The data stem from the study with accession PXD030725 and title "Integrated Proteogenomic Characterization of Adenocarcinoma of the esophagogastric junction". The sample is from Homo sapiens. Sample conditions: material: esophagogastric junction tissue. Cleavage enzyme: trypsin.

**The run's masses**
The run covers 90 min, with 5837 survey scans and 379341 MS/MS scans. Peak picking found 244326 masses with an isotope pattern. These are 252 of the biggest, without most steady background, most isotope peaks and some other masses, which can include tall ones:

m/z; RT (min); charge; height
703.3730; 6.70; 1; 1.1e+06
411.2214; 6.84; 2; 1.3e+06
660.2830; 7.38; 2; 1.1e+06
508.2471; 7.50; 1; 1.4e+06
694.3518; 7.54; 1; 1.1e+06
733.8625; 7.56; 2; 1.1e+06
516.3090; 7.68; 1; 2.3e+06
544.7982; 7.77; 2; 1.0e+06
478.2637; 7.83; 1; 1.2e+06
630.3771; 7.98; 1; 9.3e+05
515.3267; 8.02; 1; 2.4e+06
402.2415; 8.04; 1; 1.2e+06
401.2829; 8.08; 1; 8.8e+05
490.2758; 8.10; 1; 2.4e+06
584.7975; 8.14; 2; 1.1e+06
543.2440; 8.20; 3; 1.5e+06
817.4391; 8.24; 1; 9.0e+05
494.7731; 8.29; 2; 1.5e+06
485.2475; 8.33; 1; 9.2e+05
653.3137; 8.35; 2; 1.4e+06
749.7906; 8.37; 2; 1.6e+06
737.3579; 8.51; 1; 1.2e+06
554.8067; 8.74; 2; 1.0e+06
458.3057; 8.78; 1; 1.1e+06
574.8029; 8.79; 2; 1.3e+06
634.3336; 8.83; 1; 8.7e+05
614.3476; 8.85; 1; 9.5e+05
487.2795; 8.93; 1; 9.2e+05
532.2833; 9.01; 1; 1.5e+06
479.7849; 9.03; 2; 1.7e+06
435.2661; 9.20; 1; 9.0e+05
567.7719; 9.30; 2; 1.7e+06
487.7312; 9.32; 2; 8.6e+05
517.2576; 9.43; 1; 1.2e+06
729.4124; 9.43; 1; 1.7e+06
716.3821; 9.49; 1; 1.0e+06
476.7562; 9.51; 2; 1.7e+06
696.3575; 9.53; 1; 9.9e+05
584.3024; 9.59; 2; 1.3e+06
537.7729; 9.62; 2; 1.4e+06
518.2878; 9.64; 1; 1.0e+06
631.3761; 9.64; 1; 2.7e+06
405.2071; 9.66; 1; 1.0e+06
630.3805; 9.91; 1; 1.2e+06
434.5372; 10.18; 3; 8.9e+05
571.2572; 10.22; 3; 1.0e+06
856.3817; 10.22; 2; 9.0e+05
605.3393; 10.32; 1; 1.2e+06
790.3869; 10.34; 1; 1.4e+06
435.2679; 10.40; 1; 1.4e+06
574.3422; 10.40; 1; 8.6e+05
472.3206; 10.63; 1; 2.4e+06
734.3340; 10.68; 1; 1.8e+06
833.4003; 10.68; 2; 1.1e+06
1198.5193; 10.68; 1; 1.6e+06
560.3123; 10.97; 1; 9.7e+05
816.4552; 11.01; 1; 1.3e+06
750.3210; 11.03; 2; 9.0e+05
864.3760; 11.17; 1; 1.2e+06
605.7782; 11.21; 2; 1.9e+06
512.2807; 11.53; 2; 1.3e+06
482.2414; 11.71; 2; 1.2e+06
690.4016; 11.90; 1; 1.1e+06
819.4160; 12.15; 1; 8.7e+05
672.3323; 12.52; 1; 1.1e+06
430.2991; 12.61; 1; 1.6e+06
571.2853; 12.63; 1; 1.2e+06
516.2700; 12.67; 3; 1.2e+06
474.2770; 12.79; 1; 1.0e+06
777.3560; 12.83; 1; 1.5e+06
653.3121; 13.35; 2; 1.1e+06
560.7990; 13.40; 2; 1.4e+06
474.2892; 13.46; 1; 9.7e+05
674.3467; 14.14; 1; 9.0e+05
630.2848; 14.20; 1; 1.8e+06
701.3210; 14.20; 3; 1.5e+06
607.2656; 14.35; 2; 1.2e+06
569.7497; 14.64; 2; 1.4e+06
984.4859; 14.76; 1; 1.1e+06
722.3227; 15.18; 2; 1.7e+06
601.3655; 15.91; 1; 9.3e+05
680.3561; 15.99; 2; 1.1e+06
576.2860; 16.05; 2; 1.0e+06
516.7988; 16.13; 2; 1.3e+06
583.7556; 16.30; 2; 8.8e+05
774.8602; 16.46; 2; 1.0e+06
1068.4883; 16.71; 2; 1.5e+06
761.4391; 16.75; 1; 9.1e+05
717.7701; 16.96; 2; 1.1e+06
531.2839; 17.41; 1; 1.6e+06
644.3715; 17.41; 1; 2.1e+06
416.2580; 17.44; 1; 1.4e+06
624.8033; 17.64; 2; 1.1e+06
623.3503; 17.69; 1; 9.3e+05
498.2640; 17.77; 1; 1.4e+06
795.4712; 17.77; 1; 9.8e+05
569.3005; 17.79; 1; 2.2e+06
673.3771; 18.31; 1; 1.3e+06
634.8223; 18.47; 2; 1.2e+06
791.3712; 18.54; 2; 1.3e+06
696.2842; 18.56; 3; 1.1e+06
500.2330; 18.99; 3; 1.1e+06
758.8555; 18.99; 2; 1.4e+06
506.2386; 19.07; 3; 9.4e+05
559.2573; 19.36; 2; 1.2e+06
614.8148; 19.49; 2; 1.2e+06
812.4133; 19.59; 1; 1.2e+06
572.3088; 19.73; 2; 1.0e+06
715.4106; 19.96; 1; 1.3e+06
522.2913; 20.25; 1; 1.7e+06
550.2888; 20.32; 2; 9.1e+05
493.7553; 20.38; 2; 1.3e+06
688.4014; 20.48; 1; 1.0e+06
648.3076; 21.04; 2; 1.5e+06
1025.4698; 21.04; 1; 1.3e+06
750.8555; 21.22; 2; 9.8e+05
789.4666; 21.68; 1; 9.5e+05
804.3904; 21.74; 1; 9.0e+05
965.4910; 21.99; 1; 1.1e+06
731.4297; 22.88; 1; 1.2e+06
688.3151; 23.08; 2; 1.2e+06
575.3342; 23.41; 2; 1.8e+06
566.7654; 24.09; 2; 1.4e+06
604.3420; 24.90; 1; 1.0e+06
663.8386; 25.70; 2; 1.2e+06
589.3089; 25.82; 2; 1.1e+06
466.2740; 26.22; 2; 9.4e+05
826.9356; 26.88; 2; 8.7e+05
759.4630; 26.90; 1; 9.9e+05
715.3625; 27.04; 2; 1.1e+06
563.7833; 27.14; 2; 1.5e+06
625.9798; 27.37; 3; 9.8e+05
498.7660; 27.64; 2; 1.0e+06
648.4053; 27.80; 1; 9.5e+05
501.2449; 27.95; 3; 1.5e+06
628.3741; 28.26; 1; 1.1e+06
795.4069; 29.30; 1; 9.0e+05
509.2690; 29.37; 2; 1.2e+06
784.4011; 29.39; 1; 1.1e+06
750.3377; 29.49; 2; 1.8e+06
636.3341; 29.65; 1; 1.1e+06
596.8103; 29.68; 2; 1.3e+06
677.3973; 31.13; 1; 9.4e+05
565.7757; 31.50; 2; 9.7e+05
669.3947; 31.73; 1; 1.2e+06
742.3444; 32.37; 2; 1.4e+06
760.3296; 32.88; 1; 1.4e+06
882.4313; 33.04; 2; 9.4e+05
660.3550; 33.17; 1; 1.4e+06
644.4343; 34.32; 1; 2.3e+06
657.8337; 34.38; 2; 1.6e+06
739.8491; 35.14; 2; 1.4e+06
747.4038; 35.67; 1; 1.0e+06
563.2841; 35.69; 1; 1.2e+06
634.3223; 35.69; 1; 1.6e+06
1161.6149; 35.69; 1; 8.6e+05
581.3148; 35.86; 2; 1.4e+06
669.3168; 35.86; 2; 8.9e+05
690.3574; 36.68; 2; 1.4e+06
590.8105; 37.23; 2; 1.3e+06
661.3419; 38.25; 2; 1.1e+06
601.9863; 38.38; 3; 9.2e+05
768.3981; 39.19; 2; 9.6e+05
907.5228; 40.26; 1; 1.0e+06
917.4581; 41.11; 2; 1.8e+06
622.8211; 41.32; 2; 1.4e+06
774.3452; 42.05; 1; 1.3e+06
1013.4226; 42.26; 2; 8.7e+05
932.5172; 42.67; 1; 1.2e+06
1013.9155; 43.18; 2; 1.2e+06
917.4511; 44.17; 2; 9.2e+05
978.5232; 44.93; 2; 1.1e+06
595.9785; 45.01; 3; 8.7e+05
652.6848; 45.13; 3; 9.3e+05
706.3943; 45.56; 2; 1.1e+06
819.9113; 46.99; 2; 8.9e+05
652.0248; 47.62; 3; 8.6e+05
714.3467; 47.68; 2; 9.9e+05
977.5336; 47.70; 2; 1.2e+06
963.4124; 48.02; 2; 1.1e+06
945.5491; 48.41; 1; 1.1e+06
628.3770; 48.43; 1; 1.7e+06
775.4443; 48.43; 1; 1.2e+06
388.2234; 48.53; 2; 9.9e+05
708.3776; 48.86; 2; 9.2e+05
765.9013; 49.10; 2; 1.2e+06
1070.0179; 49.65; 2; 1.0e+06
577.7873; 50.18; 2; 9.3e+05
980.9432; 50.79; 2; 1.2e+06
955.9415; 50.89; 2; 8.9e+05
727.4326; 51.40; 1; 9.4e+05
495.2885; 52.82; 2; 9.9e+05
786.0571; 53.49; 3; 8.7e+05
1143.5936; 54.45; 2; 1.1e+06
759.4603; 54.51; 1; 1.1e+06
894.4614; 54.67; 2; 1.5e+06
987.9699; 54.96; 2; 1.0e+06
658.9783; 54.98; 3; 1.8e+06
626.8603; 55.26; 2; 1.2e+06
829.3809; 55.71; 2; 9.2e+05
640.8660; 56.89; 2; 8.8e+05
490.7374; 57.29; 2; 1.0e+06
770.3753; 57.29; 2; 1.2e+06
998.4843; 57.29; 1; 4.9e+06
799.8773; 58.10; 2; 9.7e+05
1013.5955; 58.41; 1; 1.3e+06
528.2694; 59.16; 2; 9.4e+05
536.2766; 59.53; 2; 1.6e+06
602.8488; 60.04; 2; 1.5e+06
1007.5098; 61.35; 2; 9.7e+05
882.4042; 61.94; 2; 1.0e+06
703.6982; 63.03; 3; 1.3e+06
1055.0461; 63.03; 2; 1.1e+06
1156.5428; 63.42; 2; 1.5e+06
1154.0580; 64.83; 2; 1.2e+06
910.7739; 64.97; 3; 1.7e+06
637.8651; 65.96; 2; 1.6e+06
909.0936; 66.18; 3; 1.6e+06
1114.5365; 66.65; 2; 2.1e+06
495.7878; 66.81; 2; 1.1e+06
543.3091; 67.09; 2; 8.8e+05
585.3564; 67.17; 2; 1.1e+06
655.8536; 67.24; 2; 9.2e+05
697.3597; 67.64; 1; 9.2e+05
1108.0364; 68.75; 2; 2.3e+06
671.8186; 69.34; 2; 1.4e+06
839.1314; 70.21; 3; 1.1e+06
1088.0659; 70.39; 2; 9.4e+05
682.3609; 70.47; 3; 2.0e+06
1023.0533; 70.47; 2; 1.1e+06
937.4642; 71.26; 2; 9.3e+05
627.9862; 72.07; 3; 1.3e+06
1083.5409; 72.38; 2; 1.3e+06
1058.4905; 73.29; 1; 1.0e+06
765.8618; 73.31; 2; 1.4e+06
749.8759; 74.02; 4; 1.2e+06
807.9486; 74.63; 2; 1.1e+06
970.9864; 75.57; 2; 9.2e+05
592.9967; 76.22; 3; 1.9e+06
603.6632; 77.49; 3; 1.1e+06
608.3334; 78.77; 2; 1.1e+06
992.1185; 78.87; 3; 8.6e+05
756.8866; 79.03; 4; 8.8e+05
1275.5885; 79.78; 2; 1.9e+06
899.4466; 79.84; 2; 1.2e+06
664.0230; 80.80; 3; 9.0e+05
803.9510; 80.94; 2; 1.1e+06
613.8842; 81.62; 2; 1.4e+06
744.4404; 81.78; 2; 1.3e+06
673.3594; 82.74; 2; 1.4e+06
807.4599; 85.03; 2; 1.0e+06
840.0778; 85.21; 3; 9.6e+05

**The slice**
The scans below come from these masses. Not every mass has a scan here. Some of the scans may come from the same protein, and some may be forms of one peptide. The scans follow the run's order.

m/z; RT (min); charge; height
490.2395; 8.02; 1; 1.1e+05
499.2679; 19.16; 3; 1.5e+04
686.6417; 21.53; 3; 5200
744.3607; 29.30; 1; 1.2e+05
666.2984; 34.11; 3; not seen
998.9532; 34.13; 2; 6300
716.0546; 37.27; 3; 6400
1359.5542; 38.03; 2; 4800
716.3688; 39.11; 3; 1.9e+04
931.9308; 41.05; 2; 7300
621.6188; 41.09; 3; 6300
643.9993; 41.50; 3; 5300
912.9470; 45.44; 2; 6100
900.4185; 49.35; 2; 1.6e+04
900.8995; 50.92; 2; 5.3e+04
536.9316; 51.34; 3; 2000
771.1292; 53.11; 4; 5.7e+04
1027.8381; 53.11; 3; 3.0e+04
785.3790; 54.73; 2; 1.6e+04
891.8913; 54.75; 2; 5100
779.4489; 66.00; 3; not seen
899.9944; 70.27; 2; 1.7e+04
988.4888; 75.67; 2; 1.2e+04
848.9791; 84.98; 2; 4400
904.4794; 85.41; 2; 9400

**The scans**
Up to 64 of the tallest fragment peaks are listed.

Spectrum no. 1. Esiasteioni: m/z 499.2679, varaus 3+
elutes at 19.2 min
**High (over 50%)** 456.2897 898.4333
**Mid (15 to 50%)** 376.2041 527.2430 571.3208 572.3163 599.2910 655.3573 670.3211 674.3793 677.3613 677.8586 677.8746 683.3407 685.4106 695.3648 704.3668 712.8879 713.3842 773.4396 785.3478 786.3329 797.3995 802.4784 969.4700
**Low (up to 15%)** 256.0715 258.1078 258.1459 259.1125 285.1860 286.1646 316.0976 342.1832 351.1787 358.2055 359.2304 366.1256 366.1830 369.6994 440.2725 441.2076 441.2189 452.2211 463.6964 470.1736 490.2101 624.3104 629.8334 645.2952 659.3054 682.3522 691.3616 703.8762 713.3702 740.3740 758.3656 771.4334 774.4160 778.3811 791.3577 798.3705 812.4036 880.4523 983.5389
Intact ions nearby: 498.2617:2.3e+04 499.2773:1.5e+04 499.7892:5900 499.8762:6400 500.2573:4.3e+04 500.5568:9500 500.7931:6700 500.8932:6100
Matched peaks:
m/z 456.2897: y4
m/z 571.3208: y5
m/z 286.1646: y5^2+
m/z 771.4334: y7
m/z 677.3613: y12^2+
m/z 712.8879: y13^2+
m/z 812.4036: b8
m/z 703.8762: y13-H2O^2+
m/z 704.3668: y13-NH3^2+
m/z 527.2430: internal PNSID
m/z 677.8586: y12^2+ isotope
m/z 713.3842: y13^2+ isotope
Suggested sequence: AATNRPNSIDPALR
Confidence: probable
Other contenders: -
Source protein: Transitional endoplasmic reticulum ATPase (VCP, P55072)

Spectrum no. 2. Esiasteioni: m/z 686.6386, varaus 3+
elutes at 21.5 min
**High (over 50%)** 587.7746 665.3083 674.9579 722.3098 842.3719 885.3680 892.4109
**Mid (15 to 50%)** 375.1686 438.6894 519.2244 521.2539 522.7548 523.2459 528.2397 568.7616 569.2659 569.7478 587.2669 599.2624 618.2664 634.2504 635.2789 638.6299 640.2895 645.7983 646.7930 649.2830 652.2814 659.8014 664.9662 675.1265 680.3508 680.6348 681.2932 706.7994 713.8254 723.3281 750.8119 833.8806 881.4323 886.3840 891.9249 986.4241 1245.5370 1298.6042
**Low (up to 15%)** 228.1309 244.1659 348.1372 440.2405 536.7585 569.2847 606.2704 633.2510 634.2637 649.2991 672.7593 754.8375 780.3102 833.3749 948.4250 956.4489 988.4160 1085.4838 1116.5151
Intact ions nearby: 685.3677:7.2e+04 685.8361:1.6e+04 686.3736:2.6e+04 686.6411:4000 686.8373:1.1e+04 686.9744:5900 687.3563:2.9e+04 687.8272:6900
Matched peaks:
m/z 635.2789: y6
m/z 722.3098: y7
m/z 885.3680: y8
m/z 986.4241: y9
m/z 1085.4838: y10
m/z 649.2830: y12^2+
m/z 842.3719: y15^2+
m/z 891.9249: y16^2+
m/z 375.1686: b3
m/z 633.2510: b5
m/z 536.7585: b9^2+
m/z 587.2669: b10^2+
m/z 618.2664: y6-NH3
m/z 640.2895: y12-H2O^2+
m/z 833.3749: y15-H2O^2+
m/z 833.8806: y15-NH3^2+
m/z 528.2397: b9-NH3^2+
m/z 659.8014: b11-H2O^2+
m/z 665.3083: precursor-CH4SO^3+
m/z 680.6348: precursor-H2O^3+
Suggested sequence: M[+15.9949]QVEEKPDVTYSDVGGC[+57.0215]K
Confidence: confident
Other contenders: -
Source protein: 26S proteasome regulatory subunit 7 (PSMC2, P35998)

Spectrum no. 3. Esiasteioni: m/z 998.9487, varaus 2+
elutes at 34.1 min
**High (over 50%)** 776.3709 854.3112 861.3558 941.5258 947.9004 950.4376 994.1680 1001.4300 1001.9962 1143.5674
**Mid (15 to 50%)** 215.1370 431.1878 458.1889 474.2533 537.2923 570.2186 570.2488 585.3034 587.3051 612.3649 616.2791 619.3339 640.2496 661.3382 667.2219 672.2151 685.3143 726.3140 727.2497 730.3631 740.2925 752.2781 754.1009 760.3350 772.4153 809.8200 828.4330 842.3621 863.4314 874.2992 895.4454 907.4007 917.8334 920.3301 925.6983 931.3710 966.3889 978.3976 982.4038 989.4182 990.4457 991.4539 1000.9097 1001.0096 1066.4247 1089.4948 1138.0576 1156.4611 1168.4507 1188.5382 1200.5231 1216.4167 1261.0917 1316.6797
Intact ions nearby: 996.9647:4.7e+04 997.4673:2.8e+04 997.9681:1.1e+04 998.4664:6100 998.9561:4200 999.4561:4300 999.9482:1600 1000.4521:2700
Matched peaks:
m/z 854.3112: y7
m/z 616.2791: b5
m/z 828.4330: b7
m/z 941.5258: b8
m/z 1143.5674: b10
m/z 760.3350: b13^2+
m/z 861.3558: b15^2+
Suggested sequence: REAVC[+57.0215]IVLSDDTC[+57.0215]SDEK
Confidence: probable
Other contenders: -
Source protein: Transitional endoplasmic reticulum ATPase (VCP, P55072)

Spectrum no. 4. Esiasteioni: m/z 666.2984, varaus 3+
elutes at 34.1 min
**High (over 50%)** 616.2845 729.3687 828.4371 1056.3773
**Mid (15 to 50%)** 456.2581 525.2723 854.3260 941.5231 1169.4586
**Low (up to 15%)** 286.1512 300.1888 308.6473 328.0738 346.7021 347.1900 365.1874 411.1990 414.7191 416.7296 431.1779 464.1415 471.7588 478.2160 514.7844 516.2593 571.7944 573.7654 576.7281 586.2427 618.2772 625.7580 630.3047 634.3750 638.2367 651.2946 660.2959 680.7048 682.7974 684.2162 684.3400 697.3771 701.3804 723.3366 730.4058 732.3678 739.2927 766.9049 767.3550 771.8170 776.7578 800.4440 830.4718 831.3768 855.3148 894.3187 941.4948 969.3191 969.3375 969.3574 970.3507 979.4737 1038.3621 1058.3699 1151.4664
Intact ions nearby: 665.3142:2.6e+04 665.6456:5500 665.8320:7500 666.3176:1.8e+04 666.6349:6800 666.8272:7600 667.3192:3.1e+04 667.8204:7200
Same neutral mass as scan 3, at another charge and at about the same time. Recurring here: scan 3's b5, b7, b8 and y7.
Matched peaks:
m/z 478.2160: y4
m/z 638.2367: y5
m/z 739.2927: y6
m/z 854.3260: y7
m/z 969.3375: y8
m/z 1056.3773: y9
m/z 1169.4586: y10
m/z 286.1512: b2
m/z 456.2581: b4
m/z 616.2845: b5
m/z 308.6473: b5^2+
m/z 729.3687: b6
m/z 365.1874: b6^2+
m/z 828.4371: b7
m/z 414.7191: b7^2+
m/z 941.5231: b8
m/z 514.7844: b9^2+
m/z 1038.3621: y9-H2O
m/z 1151.4664: y10-H2O
m/z 576.7281: y10-NH3^2+
m/z 625.7580: y11-H2O^2+
m/z 682.7974: y12-NH3^2+
m/z 701.3804: a6
m/z 800.4440: a7
m/z 660.2959: precursor-H2O^3+
m/z 300.1888: internal VLS
m/z 431.1779: internal LSDD
m/z 464.1415: internal DTC[+57.0215]S
Suggested sequence: REAVC[+57.0215]IVLSDDTC[+57.0215]SDEK
Confidence: confident
Other contenders: -
Source protein: Transitional endoplasmic reticulum ATPase (VCP, P55072)

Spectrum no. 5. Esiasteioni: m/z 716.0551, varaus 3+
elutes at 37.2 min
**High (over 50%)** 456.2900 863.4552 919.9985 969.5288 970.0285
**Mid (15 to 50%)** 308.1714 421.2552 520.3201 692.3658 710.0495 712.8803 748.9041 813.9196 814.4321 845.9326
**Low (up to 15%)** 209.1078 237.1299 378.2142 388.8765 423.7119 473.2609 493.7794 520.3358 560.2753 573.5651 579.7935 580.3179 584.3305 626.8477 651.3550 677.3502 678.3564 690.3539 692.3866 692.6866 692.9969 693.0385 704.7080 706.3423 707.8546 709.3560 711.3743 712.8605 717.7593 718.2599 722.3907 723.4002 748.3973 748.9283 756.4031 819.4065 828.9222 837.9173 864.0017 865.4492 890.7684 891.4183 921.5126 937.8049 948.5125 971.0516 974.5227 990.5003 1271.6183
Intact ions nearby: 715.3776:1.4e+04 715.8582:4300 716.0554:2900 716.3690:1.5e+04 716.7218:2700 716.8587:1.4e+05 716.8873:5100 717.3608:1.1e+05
Matched peaks:
m/z 456.2900: y4
m/z 626.8477: y11^2+
m/z 712.8803: y13^2+
m/z 748.3973: y14^2+
m/z 813.9196: y15^2+
m/z 863.4552: y16^2+
m/z 919.9985: y17^2+
m/z 969.5288: y18^2+
m/z 308.1714: b3
m/z 421.2552: b4
m/z 520.3201: b5
m/z 651.3550: b6
m/z 722.3907: b7
m/z 845.9326: b16^2+
m/z 990.5003: b10-H2O
m/z 710.0495: precursor-H2O^3+
m/z 748.9041: y14^2+ isotope
m/z 970.0285: y18^2+ isotope
Suggested sequence: AHVIVMAATNRPNSIDPALR
Confidence: probable
Other contenders: -
Source protein: Transitional endoplasmic reticulum ATPase (VCP, P55072)

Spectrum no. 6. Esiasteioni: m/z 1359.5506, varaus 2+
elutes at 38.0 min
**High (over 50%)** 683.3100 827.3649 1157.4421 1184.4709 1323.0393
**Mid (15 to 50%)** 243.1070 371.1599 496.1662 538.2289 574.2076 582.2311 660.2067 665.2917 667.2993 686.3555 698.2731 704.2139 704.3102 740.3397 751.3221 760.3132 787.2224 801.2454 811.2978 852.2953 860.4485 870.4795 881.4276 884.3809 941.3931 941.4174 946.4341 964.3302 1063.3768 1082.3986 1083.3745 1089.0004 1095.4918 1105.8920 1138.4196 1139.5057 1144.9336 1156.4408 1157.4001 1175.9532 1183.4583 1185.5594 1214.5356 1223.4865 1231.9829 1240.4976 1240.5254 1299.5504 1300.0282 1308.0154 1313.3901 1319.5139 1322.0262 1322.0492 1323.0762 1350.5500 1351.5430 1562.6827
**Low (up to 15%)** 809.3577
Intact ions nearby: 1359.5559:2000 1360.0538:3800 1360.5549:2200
Matched peaks:
m/z 582.2311: y5
m/z 811.2978: y7
m/z 1156.4408: y10
m/z 1319.5139: y11
m/z 243.1070: b3
m/z 371.1599: b5
m/z 683.3100: b8
m/z 740.3397: b9
m/z 827.3649: b10
m/z 884.3809: b11
m/z 941.4174: b12
m/z 1562.6827: b19
m/z 1138.4196: y10-H2O
m/z 538.2289: b7-NH3
m/z 665.2917: b8-H2O
m/z 809.3577: b10-H2O
m/z 1350.5500: precursor-H2O^2+
Suggested sequence: QGGAGPSQGSGGGTGGSVYTEDNDDDLYG
Confidence: probable
Other contenders: -
Source protein: Transitional endoplasmic reticulum ATPase (VCP, P55072)

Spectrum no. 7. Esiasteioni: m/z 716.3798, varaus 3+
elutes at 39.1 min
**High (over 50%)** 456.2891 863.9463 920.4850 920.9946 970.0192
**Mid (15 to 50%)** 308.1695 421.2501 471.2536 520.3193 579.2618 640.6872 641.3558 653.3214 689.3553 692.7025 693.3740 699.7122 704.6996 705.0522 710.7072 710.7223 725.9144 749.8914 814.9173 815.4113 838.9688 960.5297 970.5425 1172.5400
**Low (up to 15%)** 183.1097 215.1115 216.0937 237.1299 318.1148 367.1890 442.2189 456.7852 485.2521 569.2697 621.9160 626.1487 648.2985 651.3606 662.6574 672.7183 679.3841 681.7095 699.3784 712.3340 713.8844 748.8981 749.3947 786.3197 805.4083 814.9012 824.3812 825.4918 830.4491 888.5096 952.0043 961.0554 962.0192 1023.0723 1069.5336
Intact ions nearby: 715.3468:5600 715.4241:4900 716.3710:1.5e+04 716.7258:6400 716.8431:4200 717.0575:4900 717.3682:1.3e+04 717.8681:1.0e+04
Compared with scan 5, this peptide measures about 0.97 Da heavier. The peaks in common include that scan's b3, b4, b5, b6 and y4. Shifted by that mass, divided by the ion's charge: scan 5's y14^2+ to 748.8981, y16^2+ to 863.9463, y17^2+ to 920.4850, y18^2+ to 970.0192.
Matched peaks:
m/z 456.2891: y4
m/z 748.8981: y14^2+
m/z 863.9463: y16^2+
m/z 920.4850: y17^2+
m/z 970.0192: y18^2+
m/z 692.7025: y19^3+
m/z 308.1695: b3
m/z 421.2501: b4
m/z 520.3193: b5
m/z 651.3606: b6
m/z 805.4083: y15-H2O^2+
m/z 710.7072: precursor-NH3^3+
m/z 749.3947: y14^2+ isotope
m/z 749.8914: y14^2+ 2nd isotope
m/z 920.9946: y17^2+ isotope
Suggested sequence: AHVIVMAATN[+0.9840]RPNSIDPALR
Confidence: possible
Other contenders: AHVIVMAATNRPN[+0.9840]SIDPALR [unlikely]
Localization is not certain.
Source protein: Transitional endoplasmic reticulum ATPase (VCP, P55072), if the peptide is right

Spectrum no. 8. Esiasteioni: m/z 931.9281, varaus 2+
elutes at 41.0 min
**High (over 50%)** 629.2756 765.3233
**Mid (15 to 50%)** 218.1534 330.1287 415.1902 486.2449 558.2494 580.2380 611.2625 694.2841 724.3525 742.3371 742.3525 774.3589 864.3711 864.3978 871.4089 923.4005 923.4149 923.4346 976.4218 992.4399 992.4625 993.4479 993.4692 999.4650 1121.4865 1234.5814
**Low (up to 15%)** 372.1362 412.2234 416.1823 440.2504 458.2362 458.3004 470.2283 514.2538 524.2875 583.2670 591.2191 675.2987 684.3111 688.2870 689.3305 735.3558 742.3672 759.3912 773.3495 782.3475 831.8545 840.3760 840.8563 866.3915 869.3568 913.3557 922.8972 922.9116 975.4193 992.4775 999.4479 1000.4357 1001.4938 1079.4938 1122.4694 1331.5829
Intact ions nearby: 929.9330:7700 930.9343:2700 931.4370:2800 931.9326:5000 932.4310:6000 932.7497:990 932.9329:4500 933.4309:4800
Matched peaks:
m/z 580.2380: y5
m/z 694.2841: y6
m/z 765.3233: y7
m/z 864.3978: y8
m/z 992.4625: y9
m/z 1121.4865: y10
m/z 1234.5814: y11
m/z 675.2987: y12^2+
m/z 782.3475: y14^2+
m/z 415.1902: b4
m/z 514.2538: b5
m/z 629.2756: b6
m/z 742.3672: b7
m/z 871.4089: b8
m/z 999.4650: b9
m/z 975.4193: y9-NH3
m/z 1331.5829: y12-H2O
m/z 773.3495: y14-H2O^2+
m/z 866.3915: y16-H2O^2+
m/z 611.2625: b6-H2O
m/z 724.3525: b7-H2O
m/z 922.9116: precursor-H2O^2+
m/z 923.4149: precursor-NH3^2+
m/z 330.1287: internal DDV
Suggested sequence: LADDVDLEQVANETHGH
Confidence: confident
Other contenders: -
Source protein: Transitional endoplasmic reticulum ATPase (VCP, P55072)

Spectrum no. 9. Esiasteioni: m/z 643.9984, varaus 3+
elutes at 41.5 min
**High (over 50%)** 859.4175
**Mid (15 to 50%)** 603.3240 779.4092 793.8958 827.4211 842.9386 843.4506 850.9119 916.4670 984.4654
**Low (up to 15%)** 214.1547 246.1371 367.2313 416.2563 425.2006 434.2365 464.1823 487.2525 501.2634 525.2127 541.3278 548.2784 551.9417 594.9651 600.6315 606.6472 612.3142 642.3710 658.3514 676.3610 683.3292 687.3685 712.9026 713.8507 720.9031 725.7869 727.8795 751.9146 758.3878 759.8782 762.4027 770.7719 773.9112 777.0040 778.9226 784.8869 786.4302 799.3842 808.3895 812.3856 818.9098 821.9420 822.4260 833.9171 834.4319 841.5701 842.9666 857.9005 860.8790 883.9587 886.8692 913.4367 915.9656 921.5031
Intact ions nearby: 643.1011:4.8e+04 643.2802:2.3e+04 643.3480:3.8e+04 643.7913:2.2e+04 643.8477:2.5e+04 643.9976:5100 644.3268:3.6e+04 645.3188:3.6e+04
Matched peaks:
m/z 603.3240: y5
m/z 758.3878: y13^2+
m/z 793.8958: y14^2+
m/z 859.4175: y15^2+
m/z 915.9656: y16^2+
m/z 786.4302: b7
m/z 784.8869: y14-H2O^2+
m/z 827.4211: y15-CH4SO^2+
m/z 850.9119: y15-NH3^2+
m/z 883.9587: y16-CH4SO^2+
m/z 612.3142: b6-H2O
Suggested sequence: VLMATNRPDTLDPALM[+15.9949]R
Confidence: likely
Other contenders: VLMATNRPDTLDP[+15.9949]ALMR [unlikely]
Localization is not certain.
Source protein: 26S proteasome regulatory subunit 7 (PSMC2, P35998)

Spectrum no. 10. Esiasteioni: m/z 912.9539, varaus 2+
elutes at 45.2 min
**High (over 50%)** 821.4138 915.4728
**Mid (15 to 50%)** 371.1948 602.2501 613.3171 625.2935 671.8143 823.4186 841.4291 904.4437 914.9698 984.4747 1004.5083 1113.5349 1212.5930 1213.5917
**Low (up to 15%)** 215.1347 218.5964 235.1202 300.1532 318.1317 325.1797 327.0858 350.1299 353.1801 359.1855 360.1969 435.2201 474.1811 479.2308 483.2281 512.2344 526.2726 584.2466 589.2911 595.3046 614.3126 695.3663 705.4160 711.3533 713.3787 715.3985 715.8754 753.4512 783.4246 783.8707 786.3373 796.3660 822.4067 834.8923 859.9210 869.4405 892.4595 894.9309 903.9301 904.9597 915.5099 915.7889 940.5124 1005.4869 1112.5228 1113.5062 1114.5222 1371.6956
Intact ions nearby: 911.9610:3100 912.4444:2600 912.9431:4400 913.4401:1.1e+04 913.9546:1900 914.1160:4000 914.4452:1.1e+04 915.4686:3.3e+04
Matched peaks:
m/z 359.1855: y3
m/z 625.2935: y5
m/z 821.4138: y7
m/z 984.4747: y8
m/z 1113.5349: y9
m/z 1212.5930: y10
m/z 371.1948: b3
m/z 613.3171: b5
m/z 841.4291: b7
m/z 1004.5083: b8
m/z 479.2308: y4-NH3
m/z 353.1801: b3-H2O
m/z 595.3046: b5-H2O
m/z 695.3663: b6-NH3
m/z 823.4186: b7-H2O
m/z 904.4437: precursor-NH3^2+
m/z 1213.5917: y10 isotope
Suggested sequence: ELQELVQ[+0.9840]YPVEHPDK
Confidence: probable
Other contenders: -
Source protein: Transitional endoplasmic reticulum ATPase (VCP, P55072)

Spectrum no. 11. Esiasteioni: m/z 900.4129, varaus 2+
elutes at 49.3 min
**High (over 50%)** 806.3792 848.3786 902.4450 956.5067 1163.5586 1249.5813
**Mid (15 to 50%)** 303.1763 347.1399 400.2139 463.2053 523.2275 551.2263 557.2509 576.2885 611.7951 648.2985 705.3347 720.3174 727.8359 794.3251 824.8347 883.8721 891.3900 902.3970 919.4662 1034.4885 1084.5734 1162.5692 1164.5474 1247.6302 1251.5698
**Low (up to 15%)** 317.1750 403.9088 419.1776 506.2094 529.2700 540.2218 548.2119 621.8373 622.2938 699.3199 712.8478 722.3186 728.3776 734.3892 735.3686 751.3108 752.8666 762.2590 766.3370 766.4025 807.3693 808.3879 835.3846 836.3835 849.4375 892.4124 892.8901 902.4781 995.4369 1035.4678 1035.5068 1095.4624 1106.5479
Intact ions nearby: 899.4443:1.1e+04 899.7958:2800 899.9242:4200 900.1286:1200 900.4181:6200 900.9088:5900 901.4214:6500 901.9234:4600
Matched peaks:
m/z 303.1763: y2
m/z 463.2053: y3
m/z 576.2885: y4
m/z 705.3347: y5
m/z 806.3792: y6
m/z 919.4662: y7
m/z 1034.4885: y8
m/z 1249.5813: y11
m/z 347.1399: b3
m/z 551.2263: b5
m/z 1095.4624: b11
m/z 902.4450: y7-NH3
m/z 523.2275: a5
m/z 891.3900: precursor-H2O^2+
Suggested sequence: MTNGFSGADLTEIC[+57.0215]QR
Confidence: confident
Other contenders: -
Source protein: Transitional endoplasmic reticulum ATPase (VCP, P55072)

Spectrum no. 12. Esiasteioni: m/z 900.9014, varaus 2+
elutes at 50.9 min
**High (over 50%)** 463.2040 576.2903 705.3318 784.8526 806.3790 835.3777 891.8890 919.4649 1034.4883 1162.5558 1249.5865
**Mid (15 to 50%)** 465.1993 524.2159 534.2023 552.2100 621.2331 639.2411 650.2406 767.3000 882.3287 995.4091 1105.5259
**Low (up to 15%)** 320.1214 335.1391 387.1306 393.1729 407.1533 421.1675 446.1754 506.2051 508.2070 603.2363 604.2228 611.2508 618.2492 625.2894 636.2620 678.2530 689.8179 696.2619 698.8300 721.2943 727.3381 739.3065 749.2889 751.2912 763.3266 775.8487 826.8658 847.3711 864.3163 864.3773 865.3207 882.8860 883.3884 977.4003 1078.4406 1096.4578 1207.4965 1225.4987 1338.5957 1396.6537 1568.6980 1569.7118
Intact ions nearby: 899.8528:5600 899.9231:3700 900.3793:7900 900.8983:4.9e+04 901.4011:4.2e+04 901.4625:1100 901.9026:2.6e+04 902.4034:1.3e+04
Relative to scan 11, the neutral mass is about 0.98 Da heavier. The peaks in common include scan 11's y3, y4, y5, y6, y7, y8 and y11. Shifted by that mass: scan 11's b5 to 552.2100, b11 to 1096.4578.
Matched peaks:
m/z 463.2040: y3
m/z 576.2903: y4
m/z 705.3318: y5
m/z 806.3790: y6
m/z 919.4649: y7
m/z 1034.4883: y8
m/z 1105.5259: y9
m/z 1162.5558: y10
m/z 1249.5865: y11
m/z 625.2894: y11^2+
m/z 1396.6537: y12
m/z 698.8300: y12^2+
m/z 727.3381: y13^2+
m/z 1568.6980: y14
m/z 784.8526: y14^2+
m/z 835.3777: y15^2+
m/z 552.2100: b5
m/z 639.2411: b6
m/z 696.2619: b7
m/z 767.3000: b8
m/z 882.3287: b9
m/z 995.4091: b10
m/z 1096.4578: b11
m/z 1225.4987: b12
m/z 1338.5957: b13
m/z 446.1754: y3-NH3
m/z 689.8179: y12-H2O^2+
m/z 775.8487: y14-H2O^2+
m/z 826.8658: y15-NH3^2+
m/z 387.1306: b4-H2O
m/z 534.2023: b5-H2O
m/z 621.2331: b6-H2O
m/z 678.2530: b7-H2O
m/z 749.2889: b8-H2O
m/z 864.3163: b9-H2O
m/z 977.4003: b10-H2O
m/z 1078.4406: b11-H2O
m/z 1207.4965: b12-H2O
m/z 524.2159: a5
m/z 611.2508: a6
m/z 739.3065: a8
m/z 891.8890: precursor-H2O^2+
m/z 320.1214: internal N[+0.9840]GF
m/z 407.1533: internal N[+0.9840]GFS
m/z 421.1675: internal TN[+0.9840]GF
m/z 1569.7118: y14 isotope
Suggested sequence: MTN[+0.9840]GFSGADLTEIC[+57.0215]QR
Confidence: confident
Other contenders: -
Source protein: Transitional endoplasmic reticulum ATPase (VCP, P55072)

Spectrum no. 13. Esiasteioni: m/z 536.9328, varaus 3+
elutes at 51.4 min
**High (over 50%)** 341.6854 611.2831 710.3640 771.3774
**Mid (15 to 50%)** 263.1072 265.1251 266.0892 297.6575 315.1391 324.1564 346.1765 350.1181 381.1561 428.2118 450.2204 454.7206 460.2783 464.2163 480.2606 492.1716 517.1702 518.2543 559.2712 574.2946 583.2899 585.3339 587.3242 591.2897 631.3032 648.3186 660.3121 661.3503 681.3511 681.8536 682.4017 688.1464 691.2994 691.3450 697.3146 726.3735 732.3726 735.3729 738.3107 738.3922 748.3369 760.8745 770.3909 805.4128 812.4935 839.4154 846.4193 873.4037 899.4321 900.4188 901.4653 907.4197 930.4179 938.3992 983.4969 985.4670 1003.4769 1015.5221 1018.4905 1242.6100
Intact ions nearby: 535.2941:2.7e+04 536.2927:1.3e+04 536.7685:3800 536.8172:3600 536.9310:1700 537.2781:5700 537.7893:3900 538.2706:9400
Matched peaks:
m/z 480.2606: y3
m/z 771.3774: y5
m/z 899.4321: y6
m/z 450.2204: y6^2+
m/z 1242.6100: y9
m/z 464.2163: b5
m/z 611.2831: b6
m/z 710.3640: b7
m/z 591.2897: y4-NH3
m/z 760.8745: y12-NH3^2+
m/z 583.2899: a6
Suggested sequence: ATGHPFVQYQWFK
Confidence: confident
Other contenders: -
Source protein: Mucosa-associated lymphoid tissue lymphoma translocation protein 1 (MALT1, Q9UDY8)

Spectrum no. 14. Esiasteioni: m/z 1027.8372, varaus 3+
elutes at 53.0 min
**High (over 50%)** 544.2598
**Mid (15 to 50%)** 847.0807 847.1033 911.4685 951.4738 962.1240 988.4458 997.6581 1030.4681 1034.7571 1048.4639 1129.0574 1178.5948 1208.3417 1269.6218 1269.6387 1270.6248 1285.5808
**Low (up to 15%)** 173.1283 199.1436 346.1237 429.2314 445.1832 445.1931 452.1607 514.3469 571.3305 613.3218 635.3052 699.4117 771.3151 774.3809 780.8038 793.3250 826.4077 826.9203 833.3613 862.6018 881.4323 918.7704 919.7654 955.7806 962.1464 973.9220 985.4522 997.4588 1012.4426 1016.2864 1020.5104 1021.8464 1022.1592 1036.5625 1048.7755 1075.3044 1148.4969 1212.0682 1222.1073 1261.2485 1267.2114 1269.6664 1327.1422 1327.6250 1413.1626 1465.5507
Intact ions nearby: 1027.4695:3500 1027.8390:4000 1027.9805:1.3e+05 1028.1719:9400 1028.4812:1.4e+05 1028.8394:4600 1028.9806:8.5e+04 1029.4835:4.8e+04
Matched peaks:
m/z 699.4117: y6
m/z 1129.0574: y19^2+
m/z 1269.6218: y22^2+
m/z 1327.1422: y23^2+
m/z 918.7704: y24^3+
m/z 199.1436: b2
m/z 429.2314: b4
m/z 544.2598: b5
m/z 1148.4969: b10
m/z 1022.1592: precursor-NH3^3+
m/z 346.1237: internal ETD
m/z 445.1931: internal VETD
Suggested sequence: VVETDPSPYC[+57.0215]IVAPDTVIHC[+57.0215]EGEPIKR
Confidence: probable
Other contenders: -
Source protein: Transitional endoplasmic reticulum ATPase (VCP, P55072)

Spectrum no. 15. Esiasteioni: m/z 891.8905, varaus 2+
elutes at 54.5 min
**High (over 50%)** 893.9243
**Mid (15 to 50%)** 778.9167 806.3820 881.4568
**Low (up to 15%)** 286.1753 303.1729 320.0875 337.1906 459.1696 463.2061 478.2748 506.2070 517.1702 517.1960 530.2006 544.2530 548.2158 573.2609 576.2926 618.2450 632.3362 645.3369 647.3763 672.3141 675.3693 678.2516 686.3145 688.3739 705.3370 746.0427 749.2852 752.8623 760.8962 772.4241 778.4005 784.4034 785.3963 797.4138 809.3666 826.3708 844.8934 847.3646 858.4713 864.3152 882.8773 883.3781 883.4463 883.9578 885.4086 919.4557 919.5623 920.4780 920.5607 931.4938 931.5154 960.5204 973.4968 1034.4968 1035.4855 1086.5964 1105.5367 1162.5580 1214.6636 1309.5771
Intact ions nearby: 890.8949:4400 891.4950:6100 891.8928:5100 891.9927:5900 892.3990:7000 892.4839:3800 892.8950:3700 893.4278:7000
Compared with scan 11, the neutral mass is about 17.04 Da lighter. The peaks in common include that scan's y2, y3, y4, y5, y6, y7 and y8.
Matched peaks:
m/z 303.1729: y2
m/z 463.2061: y3
m/z 576.2926: y4
m/z 705.3370: y5
m/z 806.3820: y6
m/z 919.4557: y7
m/z 1034.4968: y8
m/z 1105.5367: y9
m/z 1162.5580: y10
m/z 826.3708: y15^2+
m/z 678.2516: b7
m/z 749.2852: b8
m/z 864.3152: b9
m/z 544.2530: y9-H2O^2+
m/z 573.2609: y10-NH3^2+
m/z 517.1702: b5-NH3
m/z 882.8773: precursor-H2O^2+
m/z 883.3781: precursor-NH3^2+
Suggested sequence: MTN[-17.0265]GFSGADLTEIC[+57.0215]QR
Confidence: likely
Other contenders: -
Source protein: Transitional endoplasmic reticulum ATPase (VCP, P55072), if the peptide is right

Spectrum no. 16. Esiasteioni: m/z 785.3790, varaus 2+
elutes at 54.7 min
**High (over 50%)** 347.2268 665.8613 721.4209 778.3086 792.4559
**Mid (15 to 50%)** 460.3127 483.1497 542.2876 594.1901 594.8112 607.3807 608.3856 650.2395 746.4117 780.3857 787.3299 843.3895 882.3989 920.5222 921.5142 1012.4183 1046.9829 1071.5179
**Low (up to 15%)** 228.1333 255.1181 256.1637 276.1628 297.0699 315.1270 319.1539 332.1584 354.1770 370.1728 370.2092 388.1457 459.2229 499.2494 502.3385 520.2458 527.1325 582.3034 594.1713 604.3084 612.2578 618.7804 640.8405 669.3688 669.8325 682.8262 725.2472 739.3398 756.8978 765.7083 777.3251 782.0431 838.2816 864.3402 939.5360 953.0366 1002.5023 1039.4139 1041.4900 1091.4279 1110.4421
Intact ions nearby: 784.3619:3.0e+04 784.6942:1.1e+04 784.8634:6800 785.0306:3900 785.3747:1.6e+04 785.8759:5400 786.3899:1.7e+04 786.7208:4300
Matched peaks:
m/z 347.2268: y3
m/z 460.3127: y4
m/z 607.3807: y5
m/z 721.4209: y6
m/z 792.4559: y7
m/z 920.5222: y8
m/z 1071.5179: y9
m/z 256.1637: b3
m/z 370.2092: b4
m/z 499.2494: b5
m/z 650.2395: b6
m/z 778.3086: b7
m/z 1110.4421: b10
m/z 315.1270: internal ANE
Suggested sequence: AIANEC[+47.9847]QANFISIK
Confidence: probable
Other contenders: -
Source protein: Transitional endoplasmic reticulum ATPase (VCP, P55072)

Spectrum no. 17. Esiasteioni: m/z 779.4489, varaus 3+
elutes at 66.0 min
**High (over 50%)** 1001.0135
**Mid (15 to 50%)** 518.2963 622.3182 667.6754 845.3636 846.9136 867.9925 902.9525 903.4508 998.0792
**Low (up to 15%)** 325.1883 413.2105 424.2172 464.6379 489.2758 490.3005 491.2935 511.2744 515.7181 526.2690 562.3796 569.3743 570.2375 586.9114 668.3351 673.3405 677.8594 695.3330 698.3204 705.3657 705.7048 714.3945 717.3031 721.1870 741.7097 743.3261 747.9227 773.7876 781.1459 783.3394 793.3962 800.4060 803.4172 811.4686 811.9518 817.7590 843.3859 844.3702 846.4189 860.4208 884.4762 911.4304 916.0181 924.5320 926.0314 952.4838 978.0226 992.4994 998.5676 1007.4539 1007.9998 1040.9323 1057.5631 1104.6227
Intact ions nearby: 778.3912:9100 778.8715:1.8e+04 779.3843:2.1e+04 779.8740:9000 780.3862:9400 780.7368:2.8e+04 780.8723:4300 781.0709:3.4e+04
Matched peaks:
m/z 569.3743: y5
m/z 811.4686: y15^2+
m/z 867.9925: y16^2+
m/z 924.5320: y17^2+
m/z 998.0792: y18^2+
m/z 1104.6227: y20^2+
m/z 489.2758: b4
m/z 884.4762: b16^2+
m/z 916.0181: y17-NH3^2+
m/z 325.1883: b3-NH3
m/z 705.3657: b13-NH3^2+
m/z 773.7876: precursor-NH3^3+
Suggested sequence: KNVFIIGATNRPDIIDPAILR
Confidence: likely
Other contenders: -
Source protein: Transitional endoplasmic reticulum ATPase (VCP, P55072), if the peptide is right

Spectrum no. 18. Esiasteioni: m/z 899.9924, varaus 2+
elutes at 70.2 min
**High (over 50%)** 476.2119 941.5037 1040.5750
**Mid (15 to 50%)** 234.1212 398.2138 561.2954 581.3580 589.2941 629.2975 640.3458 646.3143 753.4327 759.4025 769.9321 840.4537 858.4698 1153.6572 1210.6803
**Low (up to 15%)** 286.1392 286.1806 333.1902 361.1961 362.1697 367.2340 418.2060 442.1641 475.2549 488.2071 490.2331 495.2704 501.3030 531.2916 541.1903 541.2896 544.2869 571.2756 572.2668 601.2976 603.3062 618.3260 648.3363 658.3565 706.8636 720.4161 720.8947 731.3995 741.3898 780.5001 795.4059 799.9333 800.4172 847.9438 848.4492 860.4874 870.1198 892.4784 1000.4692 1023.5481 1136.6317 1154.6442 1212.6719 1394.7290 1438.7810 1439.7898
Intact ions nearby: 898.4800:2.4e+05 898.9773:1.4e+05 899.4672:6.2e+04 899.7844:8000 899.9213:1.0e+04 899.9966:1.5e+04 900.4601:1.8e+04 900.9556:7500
Matched peaks:
m/z 398.2138: y3
m/z 640.3458: y5
m/z 753.4327: y6
m/z 840.4537: y7
m/z 941.5037: y8
m/z 1040.5750: y9
m/z 1153.6572: y10
m/z 1210.6803: y11
m/z 1438.7810: y13
m/z 476.2119: b4
m/z 589.2941: b5
m/z 646.3143: b6
m/z 759.4025: b7
m/z 858.4698: b8
m/z 1023.5481: y9-NH3
m/z 1136.6317: y10-NH3
m/z 572.2668: b5-NH3
m/z 629.2975: b6-NH3
m/z 741.3898: b7-H2O
m/z 234.1212: a2
m/z 333.1902: a3
m/z 618.3260: a6
m/z 286.1392: internal DIG
m/z 362.1697: internal FVD
m/z 475.2549: internal FVDI
m/z 1439.7898: y13 isotope
Suggested sequence: NFVDIGIVTSIEINHK
Confidence: confident
Other contenders: -
Source protein: Eukaryotic translation initiation factor 5B (EIF5B, O60841)

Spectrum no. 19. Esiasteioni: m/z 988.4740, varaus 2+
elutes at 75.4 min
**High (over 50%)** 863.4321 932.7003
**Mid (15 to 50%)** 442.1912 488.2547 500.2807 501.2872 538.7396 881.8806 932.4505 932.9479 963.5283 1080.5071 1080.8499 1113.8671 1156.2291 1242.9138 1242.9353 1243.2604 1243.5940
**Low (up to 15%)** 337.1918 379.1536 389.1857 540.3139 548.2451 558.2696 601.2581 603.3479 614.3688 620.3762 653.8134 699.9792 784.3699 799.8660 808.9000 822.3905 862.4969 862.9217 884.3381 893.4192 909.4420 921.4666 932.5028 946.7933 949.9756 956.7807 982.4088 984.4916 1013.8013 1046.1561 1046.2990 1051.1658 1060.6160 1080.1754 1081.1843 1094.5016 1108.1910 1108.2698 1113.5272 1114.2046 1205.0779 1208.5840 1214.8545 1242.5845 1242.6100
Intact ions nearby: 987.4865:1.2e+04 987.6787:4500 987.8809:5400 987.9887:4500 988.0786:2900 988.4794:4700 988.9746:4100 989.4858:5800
Matched peaks: -
Suggested sequence: unidentified

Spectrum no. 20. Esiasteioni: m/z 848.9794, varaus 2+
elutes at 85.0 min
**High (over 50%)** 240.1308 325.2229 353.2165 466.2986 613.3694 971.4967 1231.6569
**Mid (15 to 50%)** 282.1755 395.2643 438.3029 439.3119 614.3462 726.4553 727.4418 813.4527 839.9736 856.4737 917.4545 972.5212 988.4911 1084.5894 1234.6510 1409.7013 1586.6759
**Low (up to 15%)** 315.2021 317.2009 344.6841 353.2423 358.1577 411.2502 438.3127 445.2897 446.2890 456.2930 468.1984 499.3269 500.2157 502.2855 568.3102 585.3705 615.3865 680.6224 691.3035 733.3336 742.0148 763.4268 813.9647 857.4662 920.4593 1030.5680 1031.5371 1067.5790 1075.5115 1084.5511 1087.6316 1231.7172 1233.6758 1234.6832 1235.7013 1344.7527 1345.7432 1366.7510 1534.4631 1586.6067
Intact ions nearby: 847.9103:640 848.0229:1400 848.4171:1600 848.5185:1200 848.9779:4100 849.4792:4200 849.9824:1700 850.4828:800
Matched peaks:
m/z 315.2021: y3
m/z 499.3269: y5
m/z 614.3462: y6
m/z 727.4418: y7
m/z 856.4737: y8
m/z 971.4967: y9
m/z 1084.5894: y10
m/z 1231.6569: y11
m/z 1344.7527: y12
m/z 813.4527: y15^2+
m/z 240.1308: b3
m/z 353.2165: b4
m/z 466.2986: b5
m/z 613.3694: b6
m/z 726.4553: b7
m/z 1067.5790: y10-NH3
m/z 325.2229: a4
m/z 585.3705: a6
m/z 839.9736: precursor-H2O^2+
m/z 358.1577: internal IDE
m/z 395.2643: internal PAII
Suggested sequence: APAIIFIDELDAIAPK
Confidence: confident
Other contenders: -
Source protein: Transitional endoplasmic reticulum ATPase (VCP, P55072)

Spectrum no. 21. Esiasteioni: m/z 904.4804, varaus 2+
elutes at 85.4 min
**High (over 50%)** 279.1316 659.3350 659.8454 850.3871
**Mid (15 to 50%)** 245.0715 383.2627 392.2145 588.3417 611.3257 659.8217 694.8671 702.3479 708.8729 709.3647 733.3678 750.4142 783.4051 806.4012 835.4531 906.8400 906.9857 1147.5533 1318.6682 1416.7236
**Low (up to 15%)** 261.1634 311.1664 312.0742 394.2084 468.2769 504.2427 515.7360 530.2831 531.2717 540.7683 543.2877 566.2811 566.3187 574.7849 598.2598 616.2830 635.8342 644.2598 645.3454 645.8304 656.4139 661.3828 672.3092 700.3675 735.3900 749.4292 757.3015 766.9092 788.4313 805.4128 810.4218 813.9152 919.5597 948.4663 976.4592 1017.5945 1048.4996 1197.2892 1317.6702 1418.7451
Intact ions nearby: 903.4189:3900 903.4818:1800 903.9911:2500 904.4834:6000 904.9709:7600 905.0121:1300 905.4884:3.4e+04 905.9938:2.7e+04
Matched peaks:
m/z 279.1316: y2
m/z 392.2145: y3
m/z 661.3828: y6
m/z 850.3871: b7
m/z 1048.4996: b9
m/z 1147.5533: b10
m/z 1317.6702: b12
m/z 659.3350: b12^2+
m/z 1416.7236: b13
m/z 708.8729: b13^2+
m/z 515.7360: b9-H2O^2+
m/z 383.2627: internal LGVI
m/z 468.2769: internal PTVLG
Suggested sequence: TLYHGFMPTVLGVIPY
Confidence: likely
Other contenders: -
Source protein: Mitochondrial coenzyme A transporter SLC25A42 (SLC25A42, Q86VD7), if the peptide is right

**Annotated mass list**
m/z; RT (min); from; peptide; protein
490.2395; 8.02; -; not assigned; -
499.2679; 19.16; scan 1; AATNRPNSIDPALR; VCP
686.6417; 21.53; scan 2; M[+15.9949]QVEEKPDVTYSDVGGC[+57.0215]K; PSMC2
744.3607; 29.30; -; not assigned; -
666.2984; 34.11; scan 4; REAVC[+57.0215]IVLSDDTC[+57.0215]SDEK; VCP
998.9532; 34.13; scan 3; REAVC[+57.0215]IVLSDDTC[+57.0215]SDEK; VCP
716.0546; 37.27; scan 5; AHVIVMAATNRPNSIDPALR; VCP
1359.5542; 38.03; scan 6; QGGAGPSQGSGGGTGGSVYTEDNDDDLYG; VCP
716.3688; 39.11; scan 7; AHVIVMAATN[+0.9840]RPNSIDPALR (uncertain); VCP, if the peptide is right
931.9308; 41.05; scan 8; LADDVDLEQVANETHGH; VCP
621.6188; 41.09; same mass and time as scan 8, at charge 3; LADDVDLEQVANETHGH; VCP
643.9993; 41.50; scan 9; VLMATNRPDTLDPALM[+15.9949]R (site uncertain); PSMC2
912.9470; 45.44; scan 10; ELQELVQ[+0.9840]YPVEHPDK; VCP
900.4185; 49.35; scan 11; MTNGFSGADLTEIC[+57.0215]QR; VCP
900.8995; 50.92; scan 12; MTN[+0.9840]GFSGADLTEIC[+57.0215]QR; VCP
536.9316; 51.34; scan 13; ATGHPFVQYQWFK; MALT1
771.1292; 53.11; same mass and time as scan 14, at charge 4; VVETDPSPYC[+57.0215]IVAPDTVIHC[+57.0215]EGEPIKR; VCP
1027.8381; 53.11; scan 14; VVETDPSPYC[+57.0215]IVAPDTVIHC[+57.0215]EGEPIKR; VCP
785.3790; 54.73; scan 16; AIANEC[+47.9847]QANFISIK; VCP
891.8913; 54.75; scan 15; MTN[-17.0265]GFSGADLTEIC[+57.0215]QR (uncertain); VCP, if the peptide is right
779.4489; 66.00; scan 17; KNVFIIGATNRPDIIDPAILR (uncertain); VCP, if the peptide is right
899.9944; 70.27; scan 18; NFVDIGIVTSIEINHK; EIF5B
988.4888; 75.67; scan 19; not assigned; -
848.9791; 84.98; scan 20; APAIIFIDELDAIAPK; VCP
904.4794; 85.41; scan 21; TLYHGFMPTVLGVIPY (uncertain); SLC25A42, if the peptide is right

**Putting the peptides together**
- Scans 1, 3, 4, 5, 6, 8, 10, 11, 12, 14, 16 and 20: 10 peptides of Transitional endoplasmic reticulum ATPase (VCP, P55072). These scans cover residues 65-81, 165-191, 297-312, 339-358, 390-406, 488-502, 530-543, 678-693 and 778-806 of its 806 residues. Scans 7, 15 and 17 may belong here too.
- Scans 2 and 9: 2 peptides of 26S proteasome regulatory subunit 7 (PSMC2, P35998). These scans cover residues 164-181 and 317-333 of its 433 residues.